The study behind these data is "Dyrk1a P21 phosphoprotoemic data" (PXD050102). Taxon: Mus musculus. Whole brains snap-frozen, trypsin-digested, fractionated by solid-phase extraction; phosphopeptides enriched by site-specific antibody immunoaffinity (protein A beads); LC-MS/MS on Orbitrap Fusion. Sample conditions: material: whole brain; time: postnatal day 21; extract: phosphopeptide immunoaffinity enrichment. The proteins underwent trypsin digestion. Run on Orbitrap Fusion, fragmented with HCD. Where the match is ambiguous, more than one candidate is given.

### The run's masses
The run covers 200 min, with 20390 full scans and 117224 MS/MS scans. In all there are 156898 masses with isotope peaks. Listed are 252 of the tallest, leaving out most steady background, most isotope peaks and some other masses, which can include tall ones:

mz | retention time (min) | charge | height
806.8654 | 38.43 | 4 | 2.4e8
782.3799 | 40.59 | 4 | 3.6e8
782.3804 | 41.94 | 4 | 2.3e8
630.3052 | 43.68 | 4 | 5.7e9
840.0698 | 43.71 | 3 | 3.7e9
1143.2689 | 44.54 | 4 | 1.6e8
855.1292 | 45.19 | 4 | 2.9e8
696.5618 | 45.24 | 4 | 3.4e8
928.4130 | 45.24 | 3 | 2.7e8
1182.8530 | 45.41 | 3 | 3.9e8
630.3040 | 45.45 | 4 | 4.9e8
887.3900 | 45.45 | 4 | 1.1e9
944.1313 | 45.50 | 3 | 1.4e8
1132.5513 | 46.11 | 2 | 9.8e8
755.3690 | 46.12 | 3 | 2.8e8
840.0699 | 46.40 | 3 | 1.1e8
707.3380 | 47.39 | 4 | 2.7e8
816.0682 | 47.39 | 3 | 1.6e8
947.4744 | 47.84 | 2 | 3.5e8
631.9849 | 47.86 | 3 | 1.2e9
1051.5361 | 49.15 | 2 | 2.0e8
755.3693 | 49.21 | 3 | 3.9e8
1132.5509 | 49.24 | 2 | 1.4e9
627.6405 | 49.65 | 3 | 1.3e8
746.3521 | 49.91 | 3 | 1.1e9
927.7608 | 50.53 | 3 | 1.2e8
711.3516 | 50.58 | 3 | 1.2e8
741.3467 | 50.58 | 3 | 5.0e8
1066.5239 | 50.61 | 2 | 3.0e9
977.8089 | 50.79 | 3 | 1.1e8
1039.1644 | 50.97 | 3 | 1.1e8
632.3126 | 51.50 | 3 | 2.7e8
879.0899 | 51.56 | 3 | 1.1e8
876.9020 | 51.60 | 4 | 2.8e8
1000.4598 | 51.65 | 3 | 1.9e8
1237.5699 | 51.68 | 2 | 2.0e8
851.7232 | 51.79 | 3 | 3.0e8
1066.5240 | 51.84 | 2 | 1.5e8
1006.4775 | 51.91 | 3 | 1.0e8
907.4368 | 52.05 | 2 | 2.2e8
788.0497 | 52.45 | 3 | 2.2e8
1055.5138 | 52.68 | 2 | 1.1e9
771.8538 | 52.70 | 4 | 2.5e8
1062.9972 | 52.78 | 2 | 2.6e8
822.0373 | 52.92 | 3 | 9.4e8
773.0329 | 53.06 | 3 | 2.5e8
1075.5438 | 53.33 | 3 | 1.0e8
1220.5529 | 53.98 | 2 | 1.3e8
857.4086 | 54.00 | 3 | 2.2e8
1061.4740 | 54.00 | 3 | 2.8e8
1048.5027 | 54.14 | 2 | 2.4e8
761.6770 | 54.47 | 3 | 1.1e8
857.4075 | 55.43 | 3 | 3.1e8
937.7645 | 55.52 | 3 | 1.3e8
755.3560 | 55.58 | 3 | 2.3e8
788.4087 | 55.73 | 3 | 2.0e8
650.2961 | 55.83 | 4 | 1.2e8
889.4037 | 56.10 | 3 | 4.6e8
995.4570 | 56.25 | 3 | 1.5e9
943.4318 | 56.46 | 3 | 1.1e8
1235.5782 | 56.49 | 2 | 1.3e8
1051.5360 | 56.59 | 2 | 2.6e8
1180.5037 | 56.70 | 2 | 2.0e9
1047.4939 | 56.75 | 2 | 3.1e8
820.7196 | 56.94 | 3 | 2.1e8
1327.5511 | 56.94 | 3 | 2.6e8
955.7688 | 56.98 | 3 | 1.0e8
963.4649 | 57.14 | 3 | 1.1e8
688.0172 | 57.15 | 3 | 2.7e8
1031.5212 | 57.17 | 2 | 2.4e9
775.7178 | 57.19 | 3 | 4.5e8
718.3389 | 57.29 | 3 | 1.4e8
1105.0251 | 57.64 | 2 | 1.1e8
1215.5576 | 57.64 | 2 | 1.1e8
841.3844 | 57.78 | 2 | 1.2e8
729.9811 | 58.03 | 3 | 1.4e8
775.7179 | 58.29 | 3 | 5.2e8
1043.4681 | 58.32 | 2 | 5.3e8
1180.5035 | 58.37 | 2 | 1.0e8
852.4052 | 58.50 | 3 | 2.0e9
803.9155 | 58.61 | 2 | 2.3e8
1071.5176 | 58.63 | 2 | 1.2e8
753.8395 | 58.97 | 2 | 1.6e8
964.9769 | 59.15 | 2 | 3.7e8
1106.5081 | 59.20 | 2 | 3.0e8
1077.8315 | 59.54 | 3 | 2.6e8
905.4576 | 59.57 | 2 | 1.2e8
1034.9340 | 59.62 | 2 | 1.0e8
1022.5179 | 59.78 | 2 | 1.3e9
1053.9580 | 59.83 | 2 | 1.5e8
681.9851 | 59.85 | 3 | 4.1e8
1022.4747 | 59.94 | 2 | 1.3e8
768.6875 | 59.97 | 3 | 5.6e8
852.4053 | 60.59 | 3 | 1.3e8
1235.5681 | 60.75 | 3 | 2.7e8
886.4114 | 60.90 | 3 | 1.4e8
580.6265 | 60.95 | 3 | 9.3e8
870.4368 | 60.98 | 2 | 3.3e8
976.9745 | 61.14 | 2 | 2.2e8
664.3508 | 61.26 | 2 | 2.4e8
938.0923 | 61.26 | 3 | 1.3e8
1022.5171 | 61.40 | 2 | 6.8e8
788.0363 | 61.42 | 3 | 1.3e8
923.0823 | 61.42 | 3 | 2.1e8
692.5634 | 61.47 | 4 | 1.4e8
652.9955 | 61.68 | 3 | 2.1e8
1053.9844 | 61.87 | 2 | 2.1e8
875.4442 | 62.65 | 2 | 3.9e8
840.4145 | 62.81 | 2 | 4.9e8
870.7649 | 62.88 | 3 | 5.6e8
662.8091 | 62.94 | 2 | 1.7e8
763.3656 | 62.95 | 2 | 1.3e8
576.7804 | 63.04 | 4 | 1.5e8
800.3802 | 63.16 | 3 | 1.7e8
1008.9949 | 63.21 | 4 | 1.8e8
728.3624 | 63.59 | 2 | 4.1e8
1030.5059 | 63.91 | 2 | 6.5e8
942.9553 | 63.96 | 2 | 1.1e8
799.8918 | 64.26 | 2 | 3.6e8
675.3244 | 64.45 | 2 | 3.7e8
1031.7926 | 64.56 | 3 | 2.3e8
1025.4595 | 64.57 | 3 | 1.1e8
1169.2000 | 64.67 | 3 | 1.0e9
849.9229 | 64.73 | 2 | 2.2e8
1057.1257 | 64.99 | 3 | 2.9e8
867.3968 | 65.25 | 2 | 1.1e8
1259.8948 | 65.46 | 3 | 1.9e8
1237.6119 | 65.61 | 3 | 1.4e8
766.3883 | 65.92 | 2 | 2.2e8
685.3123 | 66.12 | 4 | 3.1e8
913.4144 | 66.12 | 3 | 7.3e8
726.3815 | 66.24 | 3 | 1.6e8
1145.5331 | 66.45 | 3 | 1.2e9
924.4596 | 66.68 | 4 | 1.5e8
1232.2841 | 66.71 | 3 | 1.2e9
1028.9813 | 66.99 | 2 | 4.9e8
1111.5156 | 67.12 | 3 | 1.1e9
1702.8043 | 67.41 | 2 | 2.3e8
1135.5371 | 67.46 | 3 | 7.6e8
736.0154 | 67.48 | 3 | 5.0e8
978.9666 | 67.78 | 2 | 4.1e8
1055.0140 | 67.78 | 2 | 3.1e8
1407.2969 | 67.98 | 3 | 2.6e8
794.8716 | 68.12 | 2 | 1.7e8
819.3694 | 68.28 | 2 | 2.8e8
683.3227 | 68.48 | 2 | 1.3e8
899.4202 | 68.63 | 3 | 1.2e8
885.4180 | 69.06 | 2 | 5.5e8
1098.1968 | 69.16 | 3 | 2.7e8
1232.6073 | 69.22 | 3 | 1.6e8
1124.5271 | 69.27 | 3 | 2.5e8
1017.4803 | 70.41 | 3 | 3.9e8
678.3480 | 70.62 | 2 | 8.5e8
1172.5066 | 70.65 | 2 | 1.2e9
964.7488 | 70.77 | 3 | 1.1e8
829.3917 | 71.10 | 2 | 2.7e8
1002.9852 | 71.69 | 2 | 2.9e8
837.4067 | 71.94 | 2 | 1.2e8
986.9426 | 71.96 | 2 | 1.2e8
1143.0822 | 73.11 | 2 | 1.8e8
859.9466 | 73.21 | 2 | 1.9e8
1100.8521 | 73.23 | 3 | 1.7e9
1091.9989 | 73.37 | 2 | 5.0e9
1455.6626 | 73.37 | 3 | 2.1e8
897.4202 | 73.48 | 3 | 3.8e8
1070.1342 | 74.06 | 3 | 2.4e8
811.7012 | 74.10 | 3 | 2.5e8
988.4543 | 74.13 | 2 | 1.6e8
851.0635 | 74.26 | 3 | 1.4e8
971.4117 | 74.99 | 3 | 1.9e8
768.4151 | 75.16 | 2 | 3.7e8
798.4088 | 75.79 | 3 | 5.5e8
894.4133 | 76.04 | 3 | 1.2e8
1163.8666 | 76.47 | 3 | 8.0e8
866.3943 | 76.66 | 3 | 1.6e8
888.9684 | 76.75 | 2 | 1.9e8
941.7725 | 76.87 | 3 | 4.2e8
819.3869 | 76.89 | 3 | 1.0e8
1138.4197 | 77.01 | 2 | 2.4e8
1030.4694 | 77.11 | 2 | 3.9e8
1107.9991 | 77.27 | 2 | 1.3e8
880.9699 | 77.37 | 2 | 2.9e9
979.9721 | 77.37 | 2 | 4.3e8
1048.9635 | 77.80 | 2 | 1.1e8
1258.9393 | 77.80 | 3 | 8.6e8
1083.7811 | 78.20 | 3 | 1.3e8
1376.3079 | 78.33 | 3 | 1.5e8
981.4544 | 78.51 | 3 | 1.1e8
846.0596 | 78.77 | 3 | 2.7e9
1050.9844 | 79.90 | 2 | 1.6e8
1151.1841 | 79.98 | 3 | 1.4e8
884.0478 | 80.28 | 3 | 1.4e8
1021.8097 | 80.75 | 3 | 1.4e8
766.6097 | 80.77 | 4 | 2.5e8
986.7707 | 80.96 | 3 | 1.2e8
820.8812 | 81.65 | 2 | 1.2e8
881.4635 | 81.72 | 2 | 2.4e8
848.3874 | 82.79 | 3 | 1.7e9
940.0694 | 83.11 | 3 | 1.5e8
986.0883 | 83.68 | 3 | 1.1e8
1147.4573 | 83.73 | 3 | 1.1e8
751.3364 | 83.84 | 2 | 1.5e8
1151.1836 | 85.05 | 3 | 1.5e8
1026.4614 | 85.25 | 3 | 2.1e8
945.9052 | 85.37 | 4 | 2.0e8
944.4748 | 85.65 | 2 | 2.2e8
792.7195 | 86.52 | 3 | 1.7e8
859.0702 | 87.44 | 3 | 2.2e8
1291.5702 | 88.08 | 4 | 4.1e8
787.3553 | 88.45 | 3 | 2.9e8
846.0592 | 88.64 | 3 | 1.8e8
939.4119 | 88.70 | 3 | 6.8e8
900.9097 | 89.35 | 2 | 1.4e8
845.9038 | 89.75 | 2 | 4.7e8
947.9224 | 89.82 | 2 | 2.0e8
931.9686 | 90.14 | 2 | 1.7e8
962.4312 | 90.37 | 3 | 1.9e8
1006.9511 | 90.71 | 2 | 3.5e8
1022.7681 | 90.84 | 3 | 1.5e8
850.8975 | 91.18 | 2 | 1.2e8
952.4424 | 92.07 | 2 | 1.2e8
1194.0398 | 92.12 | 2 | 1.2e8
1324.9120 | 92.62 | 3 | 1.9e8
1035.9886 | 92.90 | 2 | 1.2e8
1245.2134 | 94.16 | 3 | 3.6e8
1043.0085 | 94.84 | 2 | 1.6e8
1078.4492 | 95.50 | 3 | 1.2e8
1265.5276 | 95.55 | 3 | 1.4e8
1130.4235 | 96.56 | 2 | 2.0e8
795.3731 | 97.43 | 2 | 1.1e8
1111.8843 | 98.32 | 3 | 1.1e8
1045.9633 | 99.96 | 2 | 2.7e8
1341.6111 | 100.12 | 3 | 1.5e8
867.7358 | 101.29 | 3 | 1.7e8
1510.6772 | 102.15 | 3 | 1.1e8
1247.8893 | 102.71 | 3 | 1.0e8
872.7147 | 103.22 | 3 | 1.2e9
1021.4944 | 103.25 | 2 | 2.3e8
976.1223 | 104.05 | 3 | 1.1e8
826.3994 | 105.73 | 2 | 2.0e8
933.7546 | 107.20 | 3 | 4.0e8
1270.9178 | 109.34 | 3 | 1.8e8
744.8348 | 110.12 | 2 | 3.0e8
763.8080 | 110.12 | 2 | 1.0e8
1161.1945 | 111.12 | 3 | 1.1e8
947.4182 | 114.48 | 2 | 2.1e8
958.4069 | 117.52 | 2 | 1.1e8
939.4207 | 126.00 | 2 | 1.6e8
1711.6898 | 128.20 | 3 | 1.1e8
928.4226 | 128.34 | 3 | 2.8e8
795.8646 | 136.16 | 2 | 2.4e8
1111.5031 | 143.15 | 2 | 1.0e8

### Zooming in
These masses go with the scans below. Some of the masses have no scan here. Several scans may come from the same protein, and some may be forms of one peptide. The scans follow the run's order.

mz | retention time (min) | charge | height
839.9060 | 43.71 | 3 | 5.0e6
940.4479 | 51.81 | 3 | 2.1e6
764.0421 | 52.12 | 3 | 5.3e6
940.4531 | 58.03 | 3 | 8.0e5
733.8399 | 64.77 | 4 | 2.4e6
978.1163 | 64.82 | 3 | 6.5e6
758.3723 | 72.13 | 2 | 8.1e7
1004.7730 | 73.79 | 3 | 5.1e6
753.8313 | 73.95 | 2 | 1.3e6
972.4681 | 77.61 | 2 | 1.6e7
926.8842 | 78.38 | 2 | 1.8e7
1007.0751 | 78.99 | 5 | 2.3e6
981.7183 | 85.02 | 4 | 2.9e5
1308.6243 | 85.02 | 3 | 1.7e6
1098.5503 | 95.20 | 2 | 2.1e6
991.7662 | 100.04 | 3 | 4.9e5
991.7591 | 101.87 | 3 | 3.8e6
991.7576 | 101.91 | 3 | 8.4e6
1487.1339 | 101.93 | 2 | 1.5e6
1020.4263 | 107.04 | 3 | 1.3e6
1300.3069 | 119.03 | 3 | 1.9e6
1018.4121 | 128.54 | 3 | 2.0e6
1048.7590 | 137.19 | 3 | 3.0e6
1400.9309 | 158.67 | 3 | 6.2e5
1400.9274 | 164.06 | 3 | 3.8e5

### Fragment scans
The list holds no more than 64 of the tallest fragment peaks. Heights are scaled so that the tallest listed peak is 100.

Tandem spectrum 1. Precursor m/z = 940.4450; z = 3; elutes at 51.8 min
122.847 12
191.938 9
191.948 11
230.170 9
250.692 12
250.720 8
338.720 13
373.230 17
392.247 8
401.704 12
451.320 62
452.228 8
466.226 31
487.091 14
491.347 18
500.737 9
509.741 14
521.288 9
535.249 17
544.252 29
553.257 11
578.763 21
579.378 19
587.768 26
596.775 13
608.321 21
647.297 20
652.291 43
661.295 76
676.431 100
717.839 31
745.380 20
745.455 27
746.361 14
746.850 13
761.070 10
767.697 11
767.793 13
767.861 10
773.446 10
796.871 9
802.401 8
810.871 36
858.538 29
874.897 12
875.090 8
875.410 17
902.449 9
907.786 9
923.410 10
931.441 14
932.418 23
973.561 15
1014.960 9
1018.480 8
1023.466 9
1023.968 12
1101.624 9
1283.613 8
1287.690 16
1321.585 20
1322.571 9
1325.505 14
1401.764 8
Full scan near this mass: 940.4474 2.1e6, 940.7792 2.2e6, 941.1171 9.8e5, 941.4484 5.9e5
Interpreted peaks: 338.720 y3(2+) | 373.230 y4-H3PO4(2+) | 392.247 b1 | 401.704 b5(2+) | 451.320 y1 | 466.226 b6(2+) | 500.737 b7-H2O(2+) | 509.741 b7(2+) | 521.288 b2 | 544.252 b8-H2O(2+) | 553.257 b8(2+) | 579.378 y2 | 587.768 b9-H2O(2+) | 596.775 b9(2+) | 608.321 b3 | 652.291 b10-H2O(2+) | 661.295 b10(2+) | 676.431 y3 | 717.839 b11(2+) | 745.380 b4 | 745.455 y4-H3PO4 | 802.401 b5 | 810.871 b13(2+) | 858.538 y5-H3PO4 | 874.897 b14(2+) | 907.786 p-H3PO4(3+) | 923.410 b15-H2O(2+) | 931.441 b6 | 932.418 b15(2+) | 973.561 y6-H3PO4 | 1018.480 b7 | 1023.466 b17-H3PO4(2+) | 1023.968 b17-H3PO4(2+) 13C | 1101.624 y7-H3PO4 | 1287.690 y9-H3PO4 | 1321.585 b10
Leading candidate: [TMTpro]-SESHGESSSELGEQDLS[Phospho]PQK[TMTpro]
Match confidence: near certain

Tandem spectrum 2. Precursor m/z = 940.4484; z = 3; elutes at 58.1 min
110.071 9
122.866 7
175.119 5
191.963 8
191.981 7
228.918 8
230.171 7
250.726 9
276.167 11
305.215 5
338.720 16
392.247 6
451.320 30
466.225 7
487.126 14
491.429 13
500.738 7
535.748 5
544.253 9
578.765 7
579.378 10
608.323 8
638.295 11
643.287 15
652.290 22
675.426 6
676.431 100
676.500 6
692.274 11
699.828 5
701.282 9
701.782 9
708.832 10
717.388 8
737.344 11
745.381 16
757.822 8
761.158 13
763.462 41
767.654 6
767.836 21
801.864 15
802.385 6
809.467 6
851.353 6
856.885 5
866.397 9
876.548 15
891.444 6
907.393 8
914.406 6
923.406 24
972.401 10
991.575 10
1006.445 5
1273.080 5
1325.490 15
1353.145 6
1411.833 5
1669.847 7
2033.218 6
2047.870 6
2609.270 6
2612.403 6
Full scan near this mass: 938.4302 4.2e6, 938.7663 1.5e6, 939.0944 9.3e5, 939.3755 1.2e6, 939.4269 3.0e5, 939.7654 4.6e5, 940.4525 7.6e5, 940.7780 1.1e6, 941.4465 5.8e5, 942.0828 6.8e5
Same precursor as scan 1, but 6 min later. A modification may sit on another residue here, which would move the fragments between the two sites. Recurring here: that scan's b1, b3, b4, b6(2+), y1, y2, y3 and y3(2+).
Interpreted peaks: 110.071 immonium H | 305.215 tag ion | 338.720 y3(2+) | 392.247 b1 | 451.320 y1 | 466.225 b6(2+) | 500.738 b7-H3PO4(2+) | 544.253 b8-H3PO4(2+) | 579.378 y2 | 608.323 b3 | 652.290 b10-H3PO4(2+) | 676.431 y3 | 692.274 b10-H2O(2+) | 701.282 b10(2+) | 701.782 b10(2+) 13C | 708.832 b11-H3PO4(2+) | 717.388 a4 | 737.344 b12-H3PO4(2+) | 745.381 b4 | 757.822 b11(2+) | 763.462 y4 | 801.864 b13-H3PO4(2+) | 876.548 y5 | 923.406 b15-H3PO4(2+) | 972.401 b15(2+) | 991.575 y6
Leading candidate: [TMTpro]-SESHGES[Phospho]SSELGEQDLSPQK[TMTpro]
Match confidence: very likely
Competing matches: [TMTpro]-SESHGESS[Phospho]SELGEQDLSPQK[TMTpro] (long shot)

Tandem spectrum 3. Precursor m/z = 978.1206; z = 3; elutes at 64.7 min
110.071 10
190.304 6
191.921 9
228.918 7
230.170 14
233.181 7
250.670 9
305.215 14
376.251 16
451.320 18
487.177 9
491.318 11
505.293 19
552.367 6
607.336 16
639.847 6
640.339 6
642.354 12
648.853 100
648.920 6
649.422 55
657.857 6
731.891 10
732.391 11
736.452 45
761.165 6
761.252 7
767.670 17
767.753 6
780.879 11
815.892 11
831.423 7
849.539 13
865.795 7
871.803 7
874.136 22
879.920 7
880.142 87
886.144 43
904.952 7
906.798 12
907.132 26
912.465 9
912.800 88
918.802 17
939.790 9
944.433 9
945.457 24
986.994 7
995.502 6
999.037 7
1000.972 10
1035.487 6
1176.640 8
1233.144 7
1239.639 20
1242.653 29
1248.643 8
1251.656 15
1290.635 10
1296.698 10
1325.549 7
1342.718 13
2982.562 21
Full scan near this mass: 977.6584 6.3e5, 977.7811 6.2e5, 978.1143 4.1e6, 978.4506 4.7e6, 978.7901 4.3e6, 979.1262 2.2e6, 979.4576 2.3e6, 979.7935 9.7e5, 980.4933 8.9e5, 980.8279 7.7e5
Interpreted peaks: 110.071 immonium H | 305.215 tag ion | 376.251 b1 | 451.320 y1 | 505.293 b2 | 552.367 y2 | 607.336 b9(2+) | 642.354 b3 | 648.853 b10-H3PO4(2+) | 649.422 y3 | 736.452 y4 | 780.879 b12-H3PO4(2+) | 849.539 y5 | 945.457 p-H3PO4(3+) | 1176.640 y8-H3PO4 | 1296.698 b10-H3PO4
Leading candidate: [TMTpro]-AEHGSGLTRT[Phospho]PS[Phospho]S[Phospho]EEISPTK[TMTpro]
Match confidence: near certain

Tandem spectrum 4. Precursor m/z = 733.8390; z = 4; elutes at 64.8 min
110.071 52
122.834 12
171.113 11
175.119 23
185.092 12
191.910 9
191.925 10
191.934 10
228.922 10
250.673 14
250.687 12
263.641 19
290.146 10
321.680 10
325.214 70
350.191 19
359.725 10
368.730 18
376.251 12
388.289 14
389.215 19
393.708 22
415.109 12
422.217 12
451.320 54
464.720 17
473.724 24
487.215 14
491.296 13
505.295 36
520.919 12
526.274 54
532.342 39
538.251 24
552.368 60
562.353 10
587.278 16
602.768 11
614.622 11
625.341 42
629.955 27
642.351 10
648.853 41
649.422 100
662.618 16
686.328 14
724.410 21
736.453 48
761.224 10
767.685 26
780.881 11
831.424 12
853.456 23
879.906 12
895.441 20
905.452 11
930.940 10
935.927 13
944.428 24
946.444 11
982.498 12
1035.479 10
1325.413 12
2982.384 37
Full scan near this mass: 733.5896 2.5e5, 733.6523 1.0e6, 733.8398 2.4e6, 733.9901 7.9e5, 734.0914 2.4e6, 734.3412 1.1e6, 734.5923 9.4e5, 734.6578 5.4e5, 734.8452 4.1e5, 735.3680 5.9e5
The same neutral mass as scan 3, at another charge and at about the same time. Shared peaks include scan 3's b1, b2, b3, y1, y2, y3 and y4.
Interpreted peaks: 110.071 immonium H | 171.113 internal GL | 185.092 internal SP | 321.680 b3(2+) | 325.214 y3(2+) | 350.191 b4(2+) | 359.725 y4-H2O(2+) | 368.730 y4(2+) | 376.251 b1 | 393.708 b5(2+) | 422.217 b6(2+) | 451.320 y1 | 505.295 b2 | 552.368 y2 | 642.351 b3 | 648.853 b10-H3PO4(2+) | 649.422 y3 | 736.453 y4 | 780.881 b12-H3PO4(2+)
Leading candidate: [TMTpro]-AEHGSGLTRT[Phospho]PS[Phospho]S[Phospho]EEISPTK[TMTpro]
Match confidence: very likely
Competing matches: [TMTpro]-AEHGSGLT[Phospho]RTPS[Phospho]S[Phospho]EEISPTK[TMTpro] (long shot)

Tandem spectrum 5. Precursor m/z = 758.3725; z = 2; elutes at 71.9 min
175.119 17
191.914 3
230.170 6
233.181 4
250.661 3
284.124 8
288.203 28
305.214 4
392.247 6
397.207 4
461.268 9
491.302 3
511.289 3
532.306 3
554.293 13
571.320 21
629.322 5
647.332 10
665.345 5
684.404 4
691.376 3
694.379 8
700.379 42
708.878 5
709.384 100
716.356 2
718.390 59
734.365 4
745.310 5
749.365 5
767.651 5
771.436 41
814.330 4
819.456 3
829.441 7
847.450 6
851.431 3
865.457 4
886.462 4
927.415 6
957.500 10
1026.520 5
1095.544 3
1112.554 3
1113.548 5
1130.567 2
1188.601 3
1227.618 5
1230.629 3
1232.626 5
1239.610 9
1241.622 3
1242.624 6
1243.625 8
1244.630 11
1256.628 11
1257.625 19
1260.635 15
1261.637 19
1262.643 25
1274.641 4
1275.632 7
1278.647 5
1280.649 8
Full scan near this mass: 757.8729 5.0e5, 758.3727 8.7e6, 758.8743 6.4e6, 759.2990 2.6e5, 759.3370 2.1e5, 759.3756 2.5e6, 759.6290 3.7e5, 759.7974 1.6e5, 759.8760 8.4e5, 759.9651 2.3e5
Interpreted peaks: 175.119 y1 | 284.124 internal PGE | 288.203 y2 | 305.214 tag ion | 392.247 b1 | 397.207 internal LPGE | 461.268 b2-H3PO4 | 532.306 b3-H3PO4 | 554.293 y5-NH3 | 571.320 y5 | 647.332 b4-H3PO4 | 684.404 y6 | 709.384 p-H3PO4(2+) | 734.365 b5-H3PO4 | 745.310 b4 | 749.365 p-H2O(2+) | 771.436 y7 | 814.330 b5-H2O | 847.450 b6-H3PO4 | 886.462 y8 | 927.415 b6-H2O | 957.500 y9 | 1026.520 y10-H3PO4 | 1130.567 b9-H3PO4
Leading candidate: [TMTpro]-SS[Phospho]ADSLPGELR
Match confidence: near certain

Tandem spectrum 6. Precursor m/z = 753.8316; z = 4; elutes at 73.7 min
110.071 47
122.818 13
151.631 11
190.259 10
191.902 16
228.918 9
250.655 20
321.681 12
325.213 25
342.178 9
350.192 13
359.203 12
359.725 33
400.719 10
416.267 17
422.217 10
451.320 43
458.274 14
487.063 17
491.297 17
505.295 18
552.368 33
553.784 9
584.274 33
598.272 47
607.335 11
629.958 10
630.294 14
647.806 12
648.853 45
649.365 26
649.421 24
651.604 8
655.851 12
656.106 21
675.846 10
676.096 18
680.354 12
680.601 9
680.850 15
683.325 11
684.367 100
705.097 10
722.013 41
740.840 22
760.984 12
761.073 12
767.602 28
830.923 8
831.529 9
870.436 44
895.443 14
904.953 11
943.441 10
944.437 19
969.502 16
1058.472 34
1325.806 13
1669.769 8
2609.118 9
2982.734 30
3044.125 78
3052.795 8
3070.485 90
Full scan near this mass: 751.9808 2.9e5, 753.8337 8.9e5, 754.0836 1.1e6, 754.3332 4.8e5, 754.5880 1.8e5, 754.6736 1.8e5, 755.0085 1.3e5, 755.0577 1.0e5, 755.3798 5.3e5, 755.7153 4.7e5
Compared with scan 3, the neutral mass is about 79.96 Da heavier. Recurring here: scan 3's b2, b9(2+), y1, y2 and y3.
Interpreted peaks: 110.071 immonium H | 321.681 b3(2+) | 325.213 y3(2+) | 350.192 b4(2+) | 359.725 y4-H3PO4(2+) | 416.267 y5-H3PO4(2+) | 422.217 b6(2+) | 451.320 y1 | 505.295 b2 | 552.368 y2 | 607.335 b9(2+) | 648.853 b10-H3PO4(2+) | 649.421 y3 | 831.529 y5-H3PO4
Leading candidate: [TMTpro]-AEHGSGLTRT[Phospho]PS[Phospho]S[Phospho]EEIS[Phospho]PTK[TMTpro]
Match confidence: near certain

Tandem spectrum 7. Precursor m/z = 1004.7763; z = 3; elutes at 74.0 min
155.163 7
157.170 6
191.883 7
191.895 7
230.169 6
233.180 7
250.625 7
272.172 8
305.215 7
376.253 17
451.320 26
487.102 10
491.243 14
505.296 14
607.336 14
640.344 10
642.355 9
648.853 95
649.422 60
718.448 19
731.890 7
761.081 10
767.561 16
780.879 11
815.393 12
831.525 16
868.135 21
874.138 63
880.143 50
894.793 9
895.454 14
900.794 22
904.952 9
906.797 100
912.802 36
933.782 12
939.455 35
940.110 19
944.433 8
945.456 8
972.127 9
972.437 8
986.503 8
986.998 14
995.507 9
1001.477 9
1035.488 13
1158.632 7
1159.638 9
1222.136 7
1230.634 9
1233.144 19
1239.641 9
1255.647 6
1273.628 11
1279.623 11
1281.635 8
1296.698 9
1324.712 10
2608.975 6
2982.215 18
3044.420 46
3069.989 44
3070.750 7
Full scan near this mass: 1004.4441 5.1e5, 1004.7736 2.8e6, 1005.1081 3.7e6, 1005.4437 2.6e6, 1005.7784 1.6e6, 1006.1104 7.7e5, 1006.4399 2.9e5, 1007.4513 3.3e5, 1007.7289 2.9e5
Same neutral mass as scan 6, at another charge and at about the same time. The peaks in common include scan 6's b2, b9(2+), y1 and y3.
Interpreted peaks: 305.215 tag ion | 376.253 b1 | 451.320 y1 | 505.296 b2 | 607.336 b9(2+) | 642.355 b3 | 648.853 b10-H3PO4(2+) | 649.422 y3 | 718.448 y4-H3PO4 | 780.879 b12-H3PO4(2+) | 831.525 y5-H3PO4 | 1296.698 b10-H3PO4
Leading candidate: [TMTpro]-AEHGSGLTRT[Phospho]PS[Phospho]S[Phospho]EEIS[Phospho]PTK[TMTpro]
Match confidence: near certain

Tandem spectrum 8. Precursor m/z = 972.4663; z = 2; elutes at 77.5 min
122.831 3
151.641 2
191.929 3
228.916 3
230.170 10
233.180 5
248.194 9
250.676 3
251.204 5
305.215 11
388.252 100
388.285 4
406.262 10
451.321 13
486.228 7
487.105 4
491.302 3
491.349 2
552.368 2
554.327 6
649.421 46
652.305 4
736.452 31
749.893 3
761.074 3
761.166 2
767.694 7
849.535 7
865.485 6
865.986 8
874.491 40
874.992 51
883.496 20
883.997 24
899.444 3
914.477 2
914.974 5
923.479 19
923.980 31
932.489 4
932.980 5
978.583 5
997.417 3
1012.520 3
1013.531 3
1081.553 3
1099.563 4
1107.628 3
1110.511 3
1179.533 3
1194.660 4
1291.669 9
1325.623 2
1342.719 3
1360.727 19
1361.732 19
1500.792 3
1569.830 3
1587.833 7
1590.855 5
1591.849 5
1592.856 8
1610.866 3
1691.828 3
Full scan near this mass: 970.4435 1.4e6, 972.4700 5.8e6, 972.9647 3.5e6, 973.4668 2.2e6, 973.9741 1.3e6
Compared with scan 4, this peptide measures about 988.41 Da lighter. The peaks in common include that scan's y1, y2, y3 and y4.
Interpreted peaks: 305.215 tag ion | 451.321 y1 | 486.228 b1 | 552.368 y2 | 649.421 y3 | 652.305 b3-H3PO4 | 736.452 y4 | 849.535 y5 | 923.479 p-H3PO4(2+) | 923.980 p-H3PO4(2+) 13C | 978.583 y6 | 997.417 b6-H3PO4 | 1107.628 y7 | 1110.511 b7-H3PO4 | 1194.660 y8 | 1360.727 y10-H3PO4 | 1361.732 y10-H3PO4 13C
Leading candidate: [TMTpro]-T[Phospho]PS[Phospho]SEEISPTK[TMTpro]
Match confidence: near certain

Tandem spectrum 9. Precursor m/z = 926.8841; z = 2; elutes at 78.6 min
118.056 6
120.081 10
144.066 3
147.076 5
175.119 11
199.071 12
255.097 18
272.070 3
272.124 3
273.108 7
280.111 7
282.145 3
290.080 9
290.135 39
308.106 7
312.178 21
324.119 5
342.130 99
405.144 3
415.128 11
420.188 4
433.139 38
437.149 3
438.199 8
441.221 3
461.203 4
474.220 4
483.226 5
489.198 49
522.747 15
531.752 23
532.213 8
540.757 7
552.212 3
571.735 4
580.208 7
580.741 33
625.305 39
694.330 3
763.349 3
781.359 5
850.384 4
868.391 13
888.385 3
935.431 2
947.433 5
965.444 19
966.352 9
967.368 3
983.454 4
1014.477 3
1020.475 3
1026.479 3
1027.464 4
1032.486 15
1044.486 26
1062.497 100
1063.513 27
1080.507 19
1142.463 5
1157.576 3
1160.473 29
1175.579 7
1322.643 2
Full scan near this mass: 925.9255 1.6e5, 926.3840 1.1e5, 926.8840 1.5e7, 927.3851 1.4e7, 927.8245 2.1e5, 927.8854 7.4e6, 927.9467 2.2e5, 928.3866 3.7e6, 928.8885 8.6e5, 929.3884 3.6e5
Interpreted peaks: 120.081 immonium F | 144.066 b1 | 175.119 y1 | 255.097 b2-H2O | 272.070 internal EC[Carbamidomethyl]-H2O | 272.124 internal PSS | 273.108 b2 | 280.111 internal C[Carbamidomethyl]F-CO | 282.145 internal PPS | 290.080 internal EC[Carbamidomethyl] | 308.106 internal C[Carbamidomethyl]F | 312.178 y2 | 405.144 a3 | 415.128 b3-H2O | 433.139 b3 | 437.149 internal EC[Carbamidomethyl]F | 441.221 y3 | 483.226 y9-H3PO4(2+) | 531.752 y10-H3PO4(2+) | 532.213 y9(2+) | 552.212 a4 | 571.735 y10-H2O(2+) | 580.208 b4 | 580.741 y10(2+) | 625.305 y5 | 694.330 y6-H3PO4 | 781.359 y7-H3PO4 | 868.391 y8-H3PO4 | 965.444 y9-H3PO4 | 1062.497 y10-H3PO4 | 1142.463 y10-H2O | 1160.473 y10 | 1175.579 y11-H3PO4 | 1322.643 y12-H3PO4
Leading candidate: [Acetyl]-TEC[Carbamidomethyl]FLPPSSS[Phospho]PSEHR
Match confidence: very likely

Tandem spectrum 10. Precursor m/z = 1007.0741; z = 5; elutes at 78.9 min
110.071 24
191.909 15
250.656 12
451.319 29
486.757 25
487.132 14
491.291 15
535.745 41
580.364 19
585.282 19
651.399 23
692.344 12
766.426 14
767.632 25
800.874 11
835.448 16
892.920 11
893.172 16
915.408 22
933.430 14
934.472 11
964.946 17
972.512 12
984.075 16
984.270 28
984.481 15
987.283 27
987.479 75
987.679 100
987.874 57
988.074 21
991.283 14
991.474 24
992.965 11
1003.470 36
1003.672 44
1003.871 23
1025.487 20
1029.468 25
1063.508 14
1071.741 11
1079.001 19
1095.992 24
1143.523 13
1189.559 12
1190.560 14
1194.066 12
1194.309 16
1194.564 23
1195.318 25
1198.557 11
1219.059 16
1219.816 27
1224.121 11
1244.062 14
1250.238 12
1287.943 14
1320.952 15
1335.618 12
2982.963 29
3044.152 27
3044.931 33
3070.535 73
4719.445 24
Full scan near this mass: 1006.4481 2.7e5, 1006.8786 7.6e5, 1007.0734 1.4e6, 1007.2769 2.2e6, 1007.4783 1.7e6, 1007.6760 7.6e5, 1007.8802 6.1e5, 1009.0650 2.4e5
Interpreted peaks: 110.071 immonium H | 451.319 y1 | 486.757 y6-H3PO4(2+) | 535.745 y6(2+) | 580.364 y2 | 585.282 y7(2+) | 651.399 y3 | 692.344 b3 | 766.426 y4 | 800.874 b11(2+) | 835.448 y5-H3PO4 | 915.408 b13(2+) | 933.430 y5 | 934.472 b5 | 964.946 b14(2+) | 972.512 y6-H3PO4 | 987.283 p-H3PO4(5+) | 987.479 p-H3PO4(5+) 13C | 987.679 p-H3PO4(5+) 13C2 | 987.874 p-H3PO4(5+) 13C3 | 1003.470 p-NH3(5+) | 1003.672 p-NH3(5+) 13C | 1003.871 p-NH3(5+) 13C2 | 1029.468 b15(2+) | 1063.508 b6 | 1079.001 b16(2+) | 1143.523 b17(2+) | 1224.121 y17-H3PO4(2+) | 1250.238 b28(3+) | 1287.943 b29(3+) | 1320.952 b30(3+) | 1335.618 b9
Leading candidate: [TMTpro]-EEELEETGNQHNDVEVEEAGEEEEK[TMTpro]EAGIVHS[Phospho]DAEK[TMTpro] via the M+1 peak
Match confidence: near certain

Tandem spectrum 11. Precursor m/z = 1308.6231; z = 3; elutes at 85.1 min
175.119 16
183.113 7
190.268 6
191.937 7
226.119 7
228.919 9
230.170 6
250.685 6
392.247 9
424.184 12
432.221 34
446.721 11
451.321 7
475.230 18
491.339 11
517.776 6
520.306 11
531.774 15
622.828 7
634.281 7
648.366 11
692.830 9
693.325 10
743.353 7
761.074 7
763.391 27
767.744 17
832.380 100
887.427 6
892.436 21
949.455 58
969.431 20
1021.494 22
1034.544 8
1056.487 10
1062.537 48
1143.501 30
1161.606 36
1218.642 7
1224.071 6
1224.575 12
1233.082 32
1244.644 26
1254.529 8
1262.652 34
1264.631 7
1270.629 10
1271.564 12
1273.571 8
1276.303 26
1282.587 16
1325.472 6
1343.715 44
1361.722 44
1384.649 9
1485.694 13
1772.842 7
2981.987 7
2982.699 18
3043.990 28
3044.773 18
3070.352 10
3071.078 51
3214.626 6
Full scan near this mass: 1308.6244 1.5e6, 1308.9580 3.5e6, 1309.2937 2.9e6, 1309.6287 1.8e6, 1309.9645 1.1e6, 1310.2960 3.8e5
Interpreted peaks: 175.119 y1 | 226.119 internal PQ | 392.247 b1 | 432.221 y3 | 520.306 b2 | 634.281 y5 | 648.366 b3 | 692.830 y12(2+) | 743.353 y13(2+) | 763.391 b4 | 832.380 y7 | 892.436 b5 | 949.455 b6 | 969.431 y8 | 1021.494 y19(2+) | 1034.544 a7 | 1062.537 b7 | 1143.501 y10 | 1161.606 b8 | 1233.082 y23-H3PO4(2+) | 1244.644 b9-H2O | 1254.529 y11-NH3 | 1262.652 b9 | 1271.564 y11 | 1343.715 b10-H2O | 1361.722 b10 | 1384.649 y12 | 1485.694 y13 | 1772.842 y16
Leading candidate: [TMTpro]-SQQDEGIVTVPQES[Phospho]PTASSLTLQSSHPTSDQER
Match confidence: near certain

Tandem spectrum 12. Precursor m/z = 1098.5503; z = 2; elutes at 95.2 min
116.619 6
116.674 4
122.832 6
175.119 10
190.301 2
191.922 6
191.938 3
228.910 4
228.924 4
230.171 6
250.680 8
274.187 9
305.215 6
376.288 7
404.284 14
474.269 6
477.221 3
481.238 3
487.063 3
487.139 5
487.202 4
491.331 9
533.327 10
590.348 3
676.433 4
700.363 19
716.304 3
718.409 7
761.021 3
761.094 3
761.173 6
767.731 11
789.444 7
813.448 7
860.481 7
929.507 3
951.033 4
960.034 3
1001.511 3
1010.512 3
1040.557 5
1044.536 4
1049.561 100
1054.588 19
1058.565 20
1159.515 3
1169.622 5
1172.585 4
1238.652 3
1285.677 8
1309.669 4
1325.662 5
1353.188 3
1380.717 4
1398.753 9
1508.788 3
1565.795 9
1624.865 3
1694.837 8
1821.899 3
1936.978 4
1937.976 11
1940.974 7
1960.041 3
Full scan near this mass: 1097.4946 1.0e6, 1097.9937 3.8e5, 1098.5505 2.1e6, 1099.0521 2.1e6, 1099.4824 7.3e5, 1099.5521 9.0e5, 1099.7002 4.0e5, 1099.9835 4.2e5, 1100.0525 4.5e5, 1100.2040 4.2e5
Interpreted peaks: 175.119 y1 | 274.187 y2 | 305.215 tag ion | 376.288 a1 | 404.284 b1 | 474.269 y4 | 533.327 b2 | 590.348 b3 | 700.363 y6 | 718.409 b5 | 789.444 b6 | 813.448 y7 | 860.481 b7 | 929.507 b8-H3PO4 | 1044.536 b9-H3PO4 | 1049.561 p-H3PO4(2+) | 1054.588 y9 | 1169.622 y10 | 1172.585 b10-H3PO4 | 1238.652 y11-H3PO4 | 1285.677 b11-H3PO4 | 1309.669 y12-H3PO4 | 1380.717 y13-H3PO4 | 1398.753 b12-H3PO4 | 1508.788 y15-H3PO4 | 1565.795 y16-H3PO4 | 1624.865 b14-H3PO4 | 1694.837 y17-H3PO4
Leading candidate: [TMTpro]-VEGGAAAS[Phospho]DQILPEAEVR
Match confidence: near certain

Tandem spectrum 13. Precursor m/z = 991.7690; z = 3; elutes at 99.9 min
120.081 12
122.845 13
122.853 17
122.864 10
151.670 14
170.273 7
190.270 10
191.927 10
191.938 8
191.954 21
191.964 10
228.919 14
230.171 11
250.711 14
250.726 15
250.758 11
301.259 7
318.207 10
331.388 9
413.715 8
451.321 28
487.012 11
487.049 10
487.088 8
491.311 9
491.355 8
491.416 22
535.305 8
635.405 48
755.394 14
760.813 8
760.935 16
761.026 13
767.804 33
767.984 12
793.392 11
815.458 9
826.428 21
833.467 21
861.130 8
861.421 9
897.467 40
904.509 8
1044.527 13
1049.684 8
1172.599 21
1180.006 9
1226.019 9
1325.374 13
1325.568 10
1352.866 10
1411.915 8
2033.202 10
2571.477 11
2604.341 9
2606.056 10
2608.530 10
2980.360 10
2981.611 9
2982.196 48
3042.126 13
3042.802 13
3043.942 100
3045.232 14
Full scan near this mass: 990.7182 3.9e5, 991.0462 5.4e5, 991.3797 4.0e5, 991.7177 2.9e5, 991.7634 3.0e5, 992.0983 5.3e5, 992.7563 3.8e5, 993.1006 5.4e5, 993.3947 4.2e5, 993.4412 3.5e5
Interpreted peaks: 120.081 immonium F | 318.207 y3(2+) | 451.321 y1 | 535.305 b2 | 635.405 y3 | 755.394 b4 | 826.428 b5 | 833.467 y5-H3PO4 | 897.467 b6 | 904.509 y6-H3PO4 | 1044.527 b7 | 1172.599 b8
Leading candidate: [TMTpro]-TEGYAAFQEDS[Phospho]SGDEAES[Phospho]PSK[TMTpro]
Match confidence: toss-up
Competing matches: [TMTpro]-TEGYAAFQEDSS[Phospho]GDEAES[Phospho]PSK[TMTpro] (toss-up)

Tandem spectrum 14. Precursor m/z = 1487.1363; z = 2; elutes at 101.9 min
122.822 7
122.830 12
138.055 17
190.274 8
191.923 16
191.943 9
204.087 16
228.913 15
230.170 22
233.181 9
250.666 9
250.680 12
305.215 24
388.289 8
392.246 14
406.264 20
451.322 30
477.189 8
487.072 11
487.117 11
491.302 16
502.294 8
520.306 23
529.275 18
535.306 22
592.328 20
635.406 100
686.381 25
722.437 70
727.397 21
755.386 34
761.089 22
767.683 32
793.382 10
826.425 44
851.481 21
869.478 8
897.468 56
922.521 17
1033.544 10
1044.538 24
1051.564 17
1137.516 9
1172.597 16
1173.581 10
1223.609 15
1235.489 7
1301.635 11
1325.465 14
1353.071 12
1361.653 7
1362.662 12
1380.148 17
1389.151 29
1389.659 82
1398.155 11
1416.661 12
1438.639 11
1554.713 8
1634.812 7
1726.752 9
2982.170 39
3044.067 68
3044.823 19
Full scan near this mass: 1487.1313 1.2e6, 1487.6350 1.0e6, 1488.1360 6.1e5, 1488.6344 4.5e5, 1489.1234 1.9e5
Interpreted peaks: 305.215 tag ion | 406.264 b1 | 451.322 y1 | 535.306 b2 | 592.328 b3 | 635.406 y3 | 722.437 y4 | 727.397 a4 | 755.386 b4 | 826.425 b5 | 851.481 y5 | 897.468 b6 | 922.521 y6 | 1033.544 y7-H2O | 1044.538 b7 | 1051.564 y7 | 1172.597 b8 | 1223.609 y9 | 1301.635 b9 | 1416.661 b10
Leading candidate: [TMTpro]-TEGYAAFQEDS[Phospho]S[Phospho]GDEAESPSK[TMTpro]
Match confidence: near certain

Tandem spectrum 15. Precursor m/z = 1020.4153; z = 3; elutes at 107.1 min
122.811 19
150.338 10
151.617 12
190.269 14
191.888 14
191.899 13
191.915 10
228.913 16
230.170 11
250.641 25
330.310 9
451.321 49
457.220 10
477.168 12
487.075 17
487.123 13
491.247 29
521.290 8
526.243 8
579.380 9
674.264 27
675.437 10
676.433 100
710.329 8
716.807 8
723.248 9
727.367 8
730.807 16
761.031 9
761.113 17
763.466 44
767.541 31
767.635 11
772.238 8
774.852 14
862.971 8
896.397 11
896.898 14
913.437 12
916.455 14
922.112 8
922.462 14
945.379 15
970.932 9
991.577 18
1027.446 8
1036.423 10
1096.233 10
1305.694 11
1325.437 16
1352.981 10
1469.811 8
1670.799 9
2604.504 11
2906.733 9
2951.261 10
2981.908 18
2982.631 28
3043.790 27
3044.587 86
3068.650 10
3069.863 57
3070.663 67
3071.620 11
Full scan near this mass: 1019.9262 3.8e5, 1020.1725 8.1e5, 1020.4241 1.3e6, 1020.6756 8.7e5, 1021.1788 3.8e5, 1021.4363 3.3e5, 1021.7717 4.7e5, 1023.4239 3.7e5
Against scan 2, the neutral mass is about 239.90 Da heavier. The peaks in common include that scan's y1, y2, y3, y4 and y6.
Interpreted peaks: 451.321 y1 | 457.220 b6-H3PO4(2+) | 521.290 b2 | 579.380 y2 | 676.433 y3 | 727.367 b4-H3PO4 | 763.466 y4 | 772.238 b10-H3PO4(2+) | 913.437 b6-H3PO4 | 991.577 y6 | 1305.694 y9
Leading candidate: [TMTpro]-SES[Phospho]HGES[Phospho]S[Phospho]S[Phospho]ELGEQDLSPQK[TMTpro]
Match confidence: likely

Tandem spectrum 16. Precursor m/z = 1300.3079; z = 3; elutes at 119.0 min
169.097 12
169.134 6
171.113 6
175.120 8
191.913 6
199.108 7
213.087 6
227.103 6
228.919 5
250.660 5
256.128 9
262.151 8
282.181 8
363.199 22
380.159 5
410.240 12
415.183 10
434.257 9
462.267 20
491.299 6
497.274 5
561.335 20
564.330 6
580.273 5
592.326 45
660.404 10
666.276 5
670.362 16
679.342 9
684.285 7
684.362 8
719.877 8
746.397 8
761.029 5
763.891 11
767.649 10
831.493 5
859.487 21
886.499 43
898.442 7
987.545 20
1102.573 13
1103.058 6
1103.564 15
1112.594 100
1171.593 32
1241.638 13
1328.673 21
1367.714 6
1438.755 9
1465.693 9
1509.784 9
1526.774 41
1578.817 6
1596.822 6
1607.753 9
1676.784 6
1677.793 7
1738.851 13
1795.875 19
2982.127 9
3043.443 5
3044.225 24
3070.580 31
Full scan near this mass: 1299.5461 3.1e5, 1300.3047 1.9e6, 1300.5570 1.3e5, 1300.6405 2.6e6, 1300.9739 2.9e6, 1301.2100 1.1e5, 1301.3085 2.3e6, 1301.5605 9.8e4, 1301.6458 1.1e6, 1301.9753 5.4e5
Interpreted peaks: 169.097 internal PA | 171.113 internal GL | 175.120 y1 | 199.108 internal TP | 213.087 internal PD | 227.103 internal EP | 256.128 internal GTP | 262.151 y2 | 282.181 internal PAL | 363.199 y3 | 410.240 internal PALQ | 415.183 internal PTSE | 434.257 b1 | 462.267 y4 | 561.335 y5 | 564.330 a3 | 592.326 b3 | 660.404 y6 | 746.397 b5 | 763.891 y14(2+) | 831.493 a6 | 859.487 b6 | 886.499 y8 | 898.442 y17(2+) | 987.545 b7 | 1102.573 b8 | 1103.058 y21(2+) | 1103.564 y21(2+) 13C | 1112.594 y10 | 1171.593 b9-H3PO4 | 1241.638 y11 | 1328.673 y12 | 1367.714 b11-H3PO4 | 1438.755 b12-H3PO4 | 1465.693 b11 | 1509.784 b13-H3PO4 | 1526.774 y14 | 1596.822 b14-H3PO4 | 1607.753 b13 | 1676.784 b14-H2O | 1677.793 b14-H2O 13C | 1738.851 y16 | 1795.875 y17
Leading candidate: [TMTpro]-EGTPGLQDS[Phospho]PVAASPALQGPDPTSEPEPEVVVTSR
Match confidence: near certain

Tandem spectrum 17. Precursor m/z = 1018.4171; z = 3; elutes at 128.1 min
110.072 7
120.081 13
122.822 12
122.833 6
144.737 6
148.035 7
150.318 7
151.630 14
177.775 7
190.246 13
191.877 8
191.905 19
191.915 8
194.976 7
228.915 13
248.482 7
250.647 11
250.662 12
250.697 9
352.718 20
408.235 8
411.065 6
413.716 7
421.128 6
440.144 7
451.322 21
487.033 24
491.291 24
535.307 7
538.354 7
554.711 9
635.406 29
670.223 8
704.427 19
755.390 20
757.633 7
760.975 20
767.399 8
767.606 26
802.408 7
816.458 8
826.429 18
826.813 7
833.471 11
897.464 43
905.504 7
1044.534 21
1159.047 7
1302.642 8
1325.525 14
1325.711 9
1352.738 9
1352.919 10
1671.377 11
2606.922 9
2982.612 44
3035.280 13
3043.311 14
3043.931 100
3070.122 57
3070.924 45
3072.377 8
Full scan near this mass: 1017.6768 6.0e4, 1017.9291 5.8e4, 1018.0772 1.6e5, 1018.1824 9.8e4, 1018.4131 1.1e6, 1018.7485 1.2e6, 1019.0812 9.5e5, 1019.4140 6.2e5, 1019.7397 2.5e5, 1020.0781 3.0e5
Relative to scan 14, this peptide measures about 79.97 Da heavier. Shared peaks include scan 14's b2, b4, b5, b6, b7, y1 and y3. Moved by the same mass: scan 14's y4 to 802.408.
Interpreted peaks: 120.081 immonium F | 352.718 y4-H3PO4(2+) | 451.322 y1 | 535.307 b2 | 538.354 y2 | 635.406 y3 | 704.427 y4-H3PO4 | 755.390 b4 | 802.408 y4 | 826.429 b5 | 833.471 y5-H3PO4 | 897.464 b6 | 1044.534 b7
Leading candidate: [TMTpro]-TEGYAAFQEDS[Phospho]S[Phospho]GDEAES[Phospho]PSK[TMTpro]
Match confidence: very likely

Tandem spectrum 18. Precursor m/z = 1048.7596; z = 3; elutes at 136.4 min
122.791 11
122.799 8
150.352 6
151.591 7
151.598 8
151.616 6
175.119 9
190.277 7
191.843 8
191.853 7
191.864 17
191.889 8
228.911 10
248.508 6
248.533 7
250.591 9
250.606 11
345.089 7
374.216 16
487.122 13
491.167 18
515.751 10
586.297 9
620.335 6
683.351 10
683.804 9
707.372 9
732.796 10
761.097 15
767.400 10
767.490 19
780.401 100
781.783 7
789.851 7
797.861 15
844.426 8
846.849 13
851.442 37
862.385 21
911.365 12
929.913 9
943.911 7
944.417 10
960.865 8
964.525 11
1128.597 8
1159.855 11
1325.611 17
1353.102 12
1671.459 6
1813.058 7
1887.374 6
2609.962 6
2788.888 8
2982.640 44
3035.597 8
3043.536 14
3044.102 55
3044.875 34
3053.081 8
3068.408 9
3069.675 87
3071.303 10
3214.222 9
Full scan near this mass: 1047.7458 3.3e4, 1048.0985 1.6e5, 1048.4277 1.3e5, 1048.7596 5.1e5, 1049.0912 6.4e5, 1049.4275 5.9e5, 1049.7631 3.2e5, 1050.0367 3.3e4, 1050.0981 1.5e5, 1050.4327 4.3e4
Interpreted peaks: 175.119 y1 | 374.216 y3 | 515.751 b6(2+) | 586.297 y5 | 620.335 b2 | 683.351 y6 | 707.372 b3 | 780.401 y7 | 781.783 b10-H3PO4(2+) | 844.426 b4 | 851.442 y8 | 964.525 y9
Leading candidate: [TMTpro]-WESHGES[Phospho]S[Phospho]S[Phospho]ELDEYLAPPPDAQR
Match confidence: very likely

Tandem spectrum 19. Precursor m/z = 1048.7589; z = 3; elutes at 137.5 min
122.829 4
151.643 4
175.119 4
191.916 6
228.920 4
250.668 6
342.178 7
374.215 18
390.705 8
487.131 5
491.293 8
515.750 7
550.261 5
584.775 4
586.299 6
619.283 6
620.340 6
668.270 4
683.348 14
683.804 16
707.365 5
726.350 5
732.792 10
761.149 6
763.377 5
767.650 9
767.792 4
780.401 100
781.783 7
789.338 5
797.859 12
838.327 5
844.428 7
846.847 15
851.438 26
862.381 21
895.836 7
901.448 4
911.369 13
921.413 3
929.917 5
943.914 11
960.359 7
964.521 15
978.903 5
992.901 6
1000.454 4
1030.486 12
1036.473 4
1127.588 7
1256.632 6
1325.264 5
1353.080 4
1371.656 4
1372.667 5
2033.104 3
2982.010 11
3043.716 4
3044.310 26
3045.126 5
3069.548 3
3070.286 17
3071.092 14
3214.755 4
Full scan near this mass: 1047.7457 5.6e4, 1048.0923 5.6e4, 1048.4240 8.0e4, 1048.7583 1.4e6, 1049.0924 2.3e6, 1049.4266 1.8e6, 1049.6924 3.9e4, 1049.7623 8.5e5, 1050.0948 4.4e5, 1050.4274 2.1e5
The same precursor as scan 18. The peaks in common include scan 18's b6(2+), y1, y3, y5, y6, y7, y8 and y9.
Interpreted peaks: 175.119 y1 | 342.178 y6(2+) | 374.215 y3 | 390.705 y7(2+) | 491.293 b1 | 515.750 b6(2+) | 550.261 b7-H3PO4(2+) | 586.299 y5 | 620.340 b2 | 683.348 y6 | 707.365 b3 | 763.377 y7-NH3 | 780.401 y7 | 781.783 b10-H3PO4(2+) | 838.327 b11-H3PO4(2+) | 844.428 b4 | 851.438 y8 | 895.836 b12-H3PO4(2+) | 901.448 b5 | 960.359 b13-H3PO4(2+) | 964.521 y9 | 1030.486 b6 | 1127.588 y10 | 1256.632 y11 | 1371.656 y12 | 1372.667 y12 13C
Leading candidate: [TMTpro]-WESHGES[Phospho]S[Phospho]S[Phospho]ELDEYLAPPPDAQR
Match confidence: near certain

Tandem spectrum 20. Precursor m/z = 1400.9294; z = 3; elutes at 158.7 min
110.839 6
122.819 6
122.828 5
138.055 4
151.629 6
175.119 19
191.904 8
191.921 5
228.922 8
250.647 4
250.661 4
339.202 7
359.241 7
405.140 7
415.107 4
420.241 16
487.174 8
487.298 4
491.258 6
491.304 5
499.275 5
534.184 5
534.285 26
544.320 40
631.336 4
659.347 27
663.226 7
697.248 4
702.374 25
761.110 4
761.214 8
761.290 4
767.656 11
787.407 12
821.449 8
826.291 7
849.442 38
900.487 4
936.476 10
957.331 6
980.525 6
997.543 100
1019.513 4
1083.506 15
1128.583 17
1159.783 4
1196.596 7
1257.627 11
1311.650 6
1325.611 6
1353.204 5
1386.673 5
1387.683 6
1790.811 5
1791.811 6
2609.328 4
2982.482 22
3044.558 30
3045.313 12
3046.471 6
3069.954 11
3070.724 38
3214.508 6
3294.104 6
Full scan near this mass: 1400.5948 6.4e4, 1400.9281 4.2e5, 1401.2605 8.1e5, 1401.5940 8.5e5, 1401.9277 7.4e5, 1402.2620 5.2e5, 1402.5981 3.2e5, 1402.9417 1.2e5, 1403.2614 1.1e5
Interpreted peaks: 175.119 y1 | 339.202 internal PLQ | 359.241 y3 | 420.241 b1 | 487.298 y4 | 499.275 y9(2+) | 534.285 b2 | 544.320 y5 | 631.336 b3 | 659.347 y6 | 702.374 b4 | 787.407 y7 | 821.449 a5 | 849.442 b5 | 900.487 y8 | 936.476 b6 | 980.525 y9-NH3 | 997.543 y9 | 1019.513 b7-CH4SO | 1083.506 b7 | 1128.583 y10 | 1196.596 b8 | 1257.627 y11 | 1386.673 y12 | 1387.683 y12 13C | 1790.811 y16-H2O | 1791.811 y16-H2O 13C
Leading candidate: [TMTpro]-DNPAFSM[Oxidation]LNDS[Phospho]DDDVIY[Phospho]GSDYEEMPLQN[Deamidated]GQAIR
Match confidence: very likely

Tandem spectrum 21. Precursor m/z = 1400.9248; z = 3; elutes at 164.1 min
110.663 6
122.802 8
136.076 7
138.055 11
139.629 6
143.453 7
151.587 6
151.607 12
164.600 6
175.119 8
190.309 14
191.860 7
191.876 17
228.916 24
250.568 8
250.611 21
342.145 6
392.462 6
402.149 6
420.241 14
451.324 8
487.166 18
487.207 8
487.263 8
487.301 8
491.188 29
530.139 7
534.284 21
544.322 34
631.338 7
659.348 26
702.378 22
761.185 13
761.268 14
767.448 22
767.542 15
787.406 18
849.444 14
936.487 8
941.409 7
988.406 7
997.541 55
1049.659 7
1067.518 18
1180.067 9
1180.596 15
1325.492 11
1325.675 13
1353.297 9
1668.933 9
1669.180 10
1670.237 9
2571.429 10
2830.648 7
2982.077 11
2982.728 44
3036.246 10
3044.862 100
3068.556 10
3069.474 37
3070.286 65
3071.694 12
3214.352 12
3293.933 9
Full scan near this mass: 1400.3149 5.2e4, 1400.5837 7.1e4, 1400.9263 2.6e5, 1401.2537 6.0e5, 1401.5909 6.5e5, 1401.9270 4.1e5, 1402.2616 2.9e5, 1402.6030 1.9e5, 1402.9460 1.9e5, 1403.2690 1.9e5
The same precursor as scan 20, but 5 min later. A modification may sit on another residue here, which would move the fragments between the two sites. Recurring here: that scan's b5, b6, y1, y4, y5, y6, y7 and y9.
Interpreted peaks: 136.076 immonium Y | 175.119 y1 | 420.241 b1 | 487.301 y4 | 534.284 b2 | 544.322 y5 | 631.338 b3 | 659.348 y6 | 702.378 b4 | 787.406 y7 | 849.444 b5 | 936.487 b6 | 997.541 y9 | 1067.518 b7 | 1180.596 b8 | 3036.246 y26-H3PO4
Leading candidate: [TMTpro]-DNPAFSMLNDS[Phospho]DDDVIY[Phospho]GSDYEEM[Oxidation]PLQN[Deamidated]GQAIR
Match confidence: very likely

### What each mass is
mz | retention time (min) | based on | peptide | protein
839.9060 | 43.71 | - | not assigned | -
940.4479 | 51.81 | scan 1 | [TMTpro]-SESHGESSSELGEQDLS[Phospho]PQK[TMTpro] | Nacad
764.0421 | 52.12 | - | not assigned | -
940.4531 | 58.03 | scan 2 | [TMTpro]-SESHGES[Phospho]SSELGEQDLSPQK[TMTpro] (site uncertain) | Nacad
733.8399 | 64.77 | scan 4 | [TMTpro]-AEHGSGLTRT[Phospho]PS[Phospho]S[Phospho]EEISPTK[TMTpro] (site uncertain) | Ralbp1
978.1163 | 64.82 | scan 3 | [TMTpro]-AEHGSGLTRT[Phospho]PS[Phospho]S[Phospho]EEISPTK[TMTpro] | Ralbp1
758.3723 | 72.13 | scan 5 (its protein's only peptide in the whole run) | [TMTpro]-SS[Phospho]ADSLPGELR | Ncoa5 (rests on one peptide)
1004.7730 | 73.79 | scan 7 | [TMTpro]-AEHGSGLTRT[Phospho]PS[Phospho]S[Phospho]EEIS[Phospho]PTK[TMTpro] | Ralbp1
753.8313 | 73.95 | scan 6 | [TMTpro]-AEHGSGLTRT[Phospho]PS[Phospho]S[Phospho]EEIS[Phospho]PTK[TMTpro] | Ralbp1
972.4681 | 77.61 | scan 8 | [TMTpro]-T[Phospho]PS[Phospho]SEEISPTK[TMTpro] | Ralbp1
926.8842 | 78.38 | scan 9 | [Acetyl]-TEC[Carbamidomethyl]FLPPSSS[Phospho]PSEHR | Ralbp1
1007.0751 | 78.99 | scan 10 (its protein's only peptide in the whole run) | [TMTpro]-EEELEETGNQHNDVEVEEAGEEEEK[TMTpro]EAGIVHS[Phospho]DAEK[TMTpro] via the M+1 peak | Pnn (rests on one peptide)
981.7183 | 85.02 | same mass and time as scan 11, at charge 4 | [TMTpro]-SQQDEGIVTVPQES[Phospho]PTASSLTLQSSHPTSDQER | Nacad
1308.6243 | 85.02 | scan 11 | [TMTpro]-SQQDEGIVTVPQES[Phospho]PTASSLTLQSSHPTSDQER | Nacad
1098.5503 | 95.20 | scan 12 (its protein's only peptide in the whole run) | [TMTpro]-VEGGAAAS[Phospho]DQILPEAEVR | Hcn4 (rests on one peptide)
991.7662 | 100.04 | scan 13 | [TMTpro]-TEGYAAFQEDS[Phospho]SGDEAES[Phospho]PSK[TMTpro] (site uncertain) | Ralbp1
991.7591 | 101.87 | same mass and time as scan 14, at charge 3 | [TMTpro]-TEGYAAFQEDS[Phospho]S[Phospho]GDEAESPSK[TMTpro] | Ralbp1
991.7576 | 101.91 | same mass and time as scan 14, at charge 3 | [TMTpro]-TEGYAAFQEDS[Phospho]S[Phospho]GDEAESPSK[TMTpro] | Ralbp1
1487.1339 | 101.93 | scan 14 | [TMTpro]-TEGYAAFQEDS[Phospho]S[Phospho]GDEAESPSK[TMTpro] | Ralbp1
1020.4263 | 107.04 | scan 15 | [TMTpro]-SES[Phospho]HGES[Phospho]S[Phospho]S[Phospho]ELGEQDLSPQK[TMTpro] (uncertain) | Nacad, if the peptide is right
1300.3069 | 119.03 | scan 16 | [TMTpro]-EGTPGLQDS[Phospho]PVAASPALQGPDPTSEPEPEVVVTSR | Nacad
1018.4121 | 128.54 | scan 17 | [TMTpro]-TEGYAAFQEDS[Phospho]S[Phospho]GDEAES[Phospho]PSK[TMTpro] | Ralbp1
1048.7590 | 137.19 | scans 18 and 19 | [TMTpro]-WESHGES[Phospho]S[Phospho]S[Phospho]ELDEYLAPPPDAQR | Nacad
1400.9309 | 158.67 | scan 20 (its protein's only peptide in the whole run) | [TMTpro]-DNPAFSM[Oxidation]LNDS[Phospho]DDDVIY[Phospho]GSDYEEMPLQN[Deamidated]GQAIR | Tmem181a (rests on one peptide)
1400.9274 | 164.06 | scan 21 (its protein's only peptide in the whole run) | [TMTpro]-DNPAFSMLNDS[Phospho]DDDVIY[Phospho]GSDYEEM[Oxidation]PLQN[Deamidated]GQAIR | Tmem181a (rests on one peptide)

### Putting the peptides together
- Scans 1, 2, 11, 16, 18 and 19: 4 peptides of NAC-alpha domain-containing protein 1 (Nacad, Q5SWP3). These scans cover residues 730-797, 1283-1305 and 1313-1332 of its 1504 residues. Scan 15 may belong here too.
- Scans 3, 4, 6, 7, 8, 9, 13, 14 and 17: 4 peptides of RalA-binding protein 1 (Ralbp1, Q62172). These scans cover residues 2-16, 18-37 and 82-102 of its 648 residues.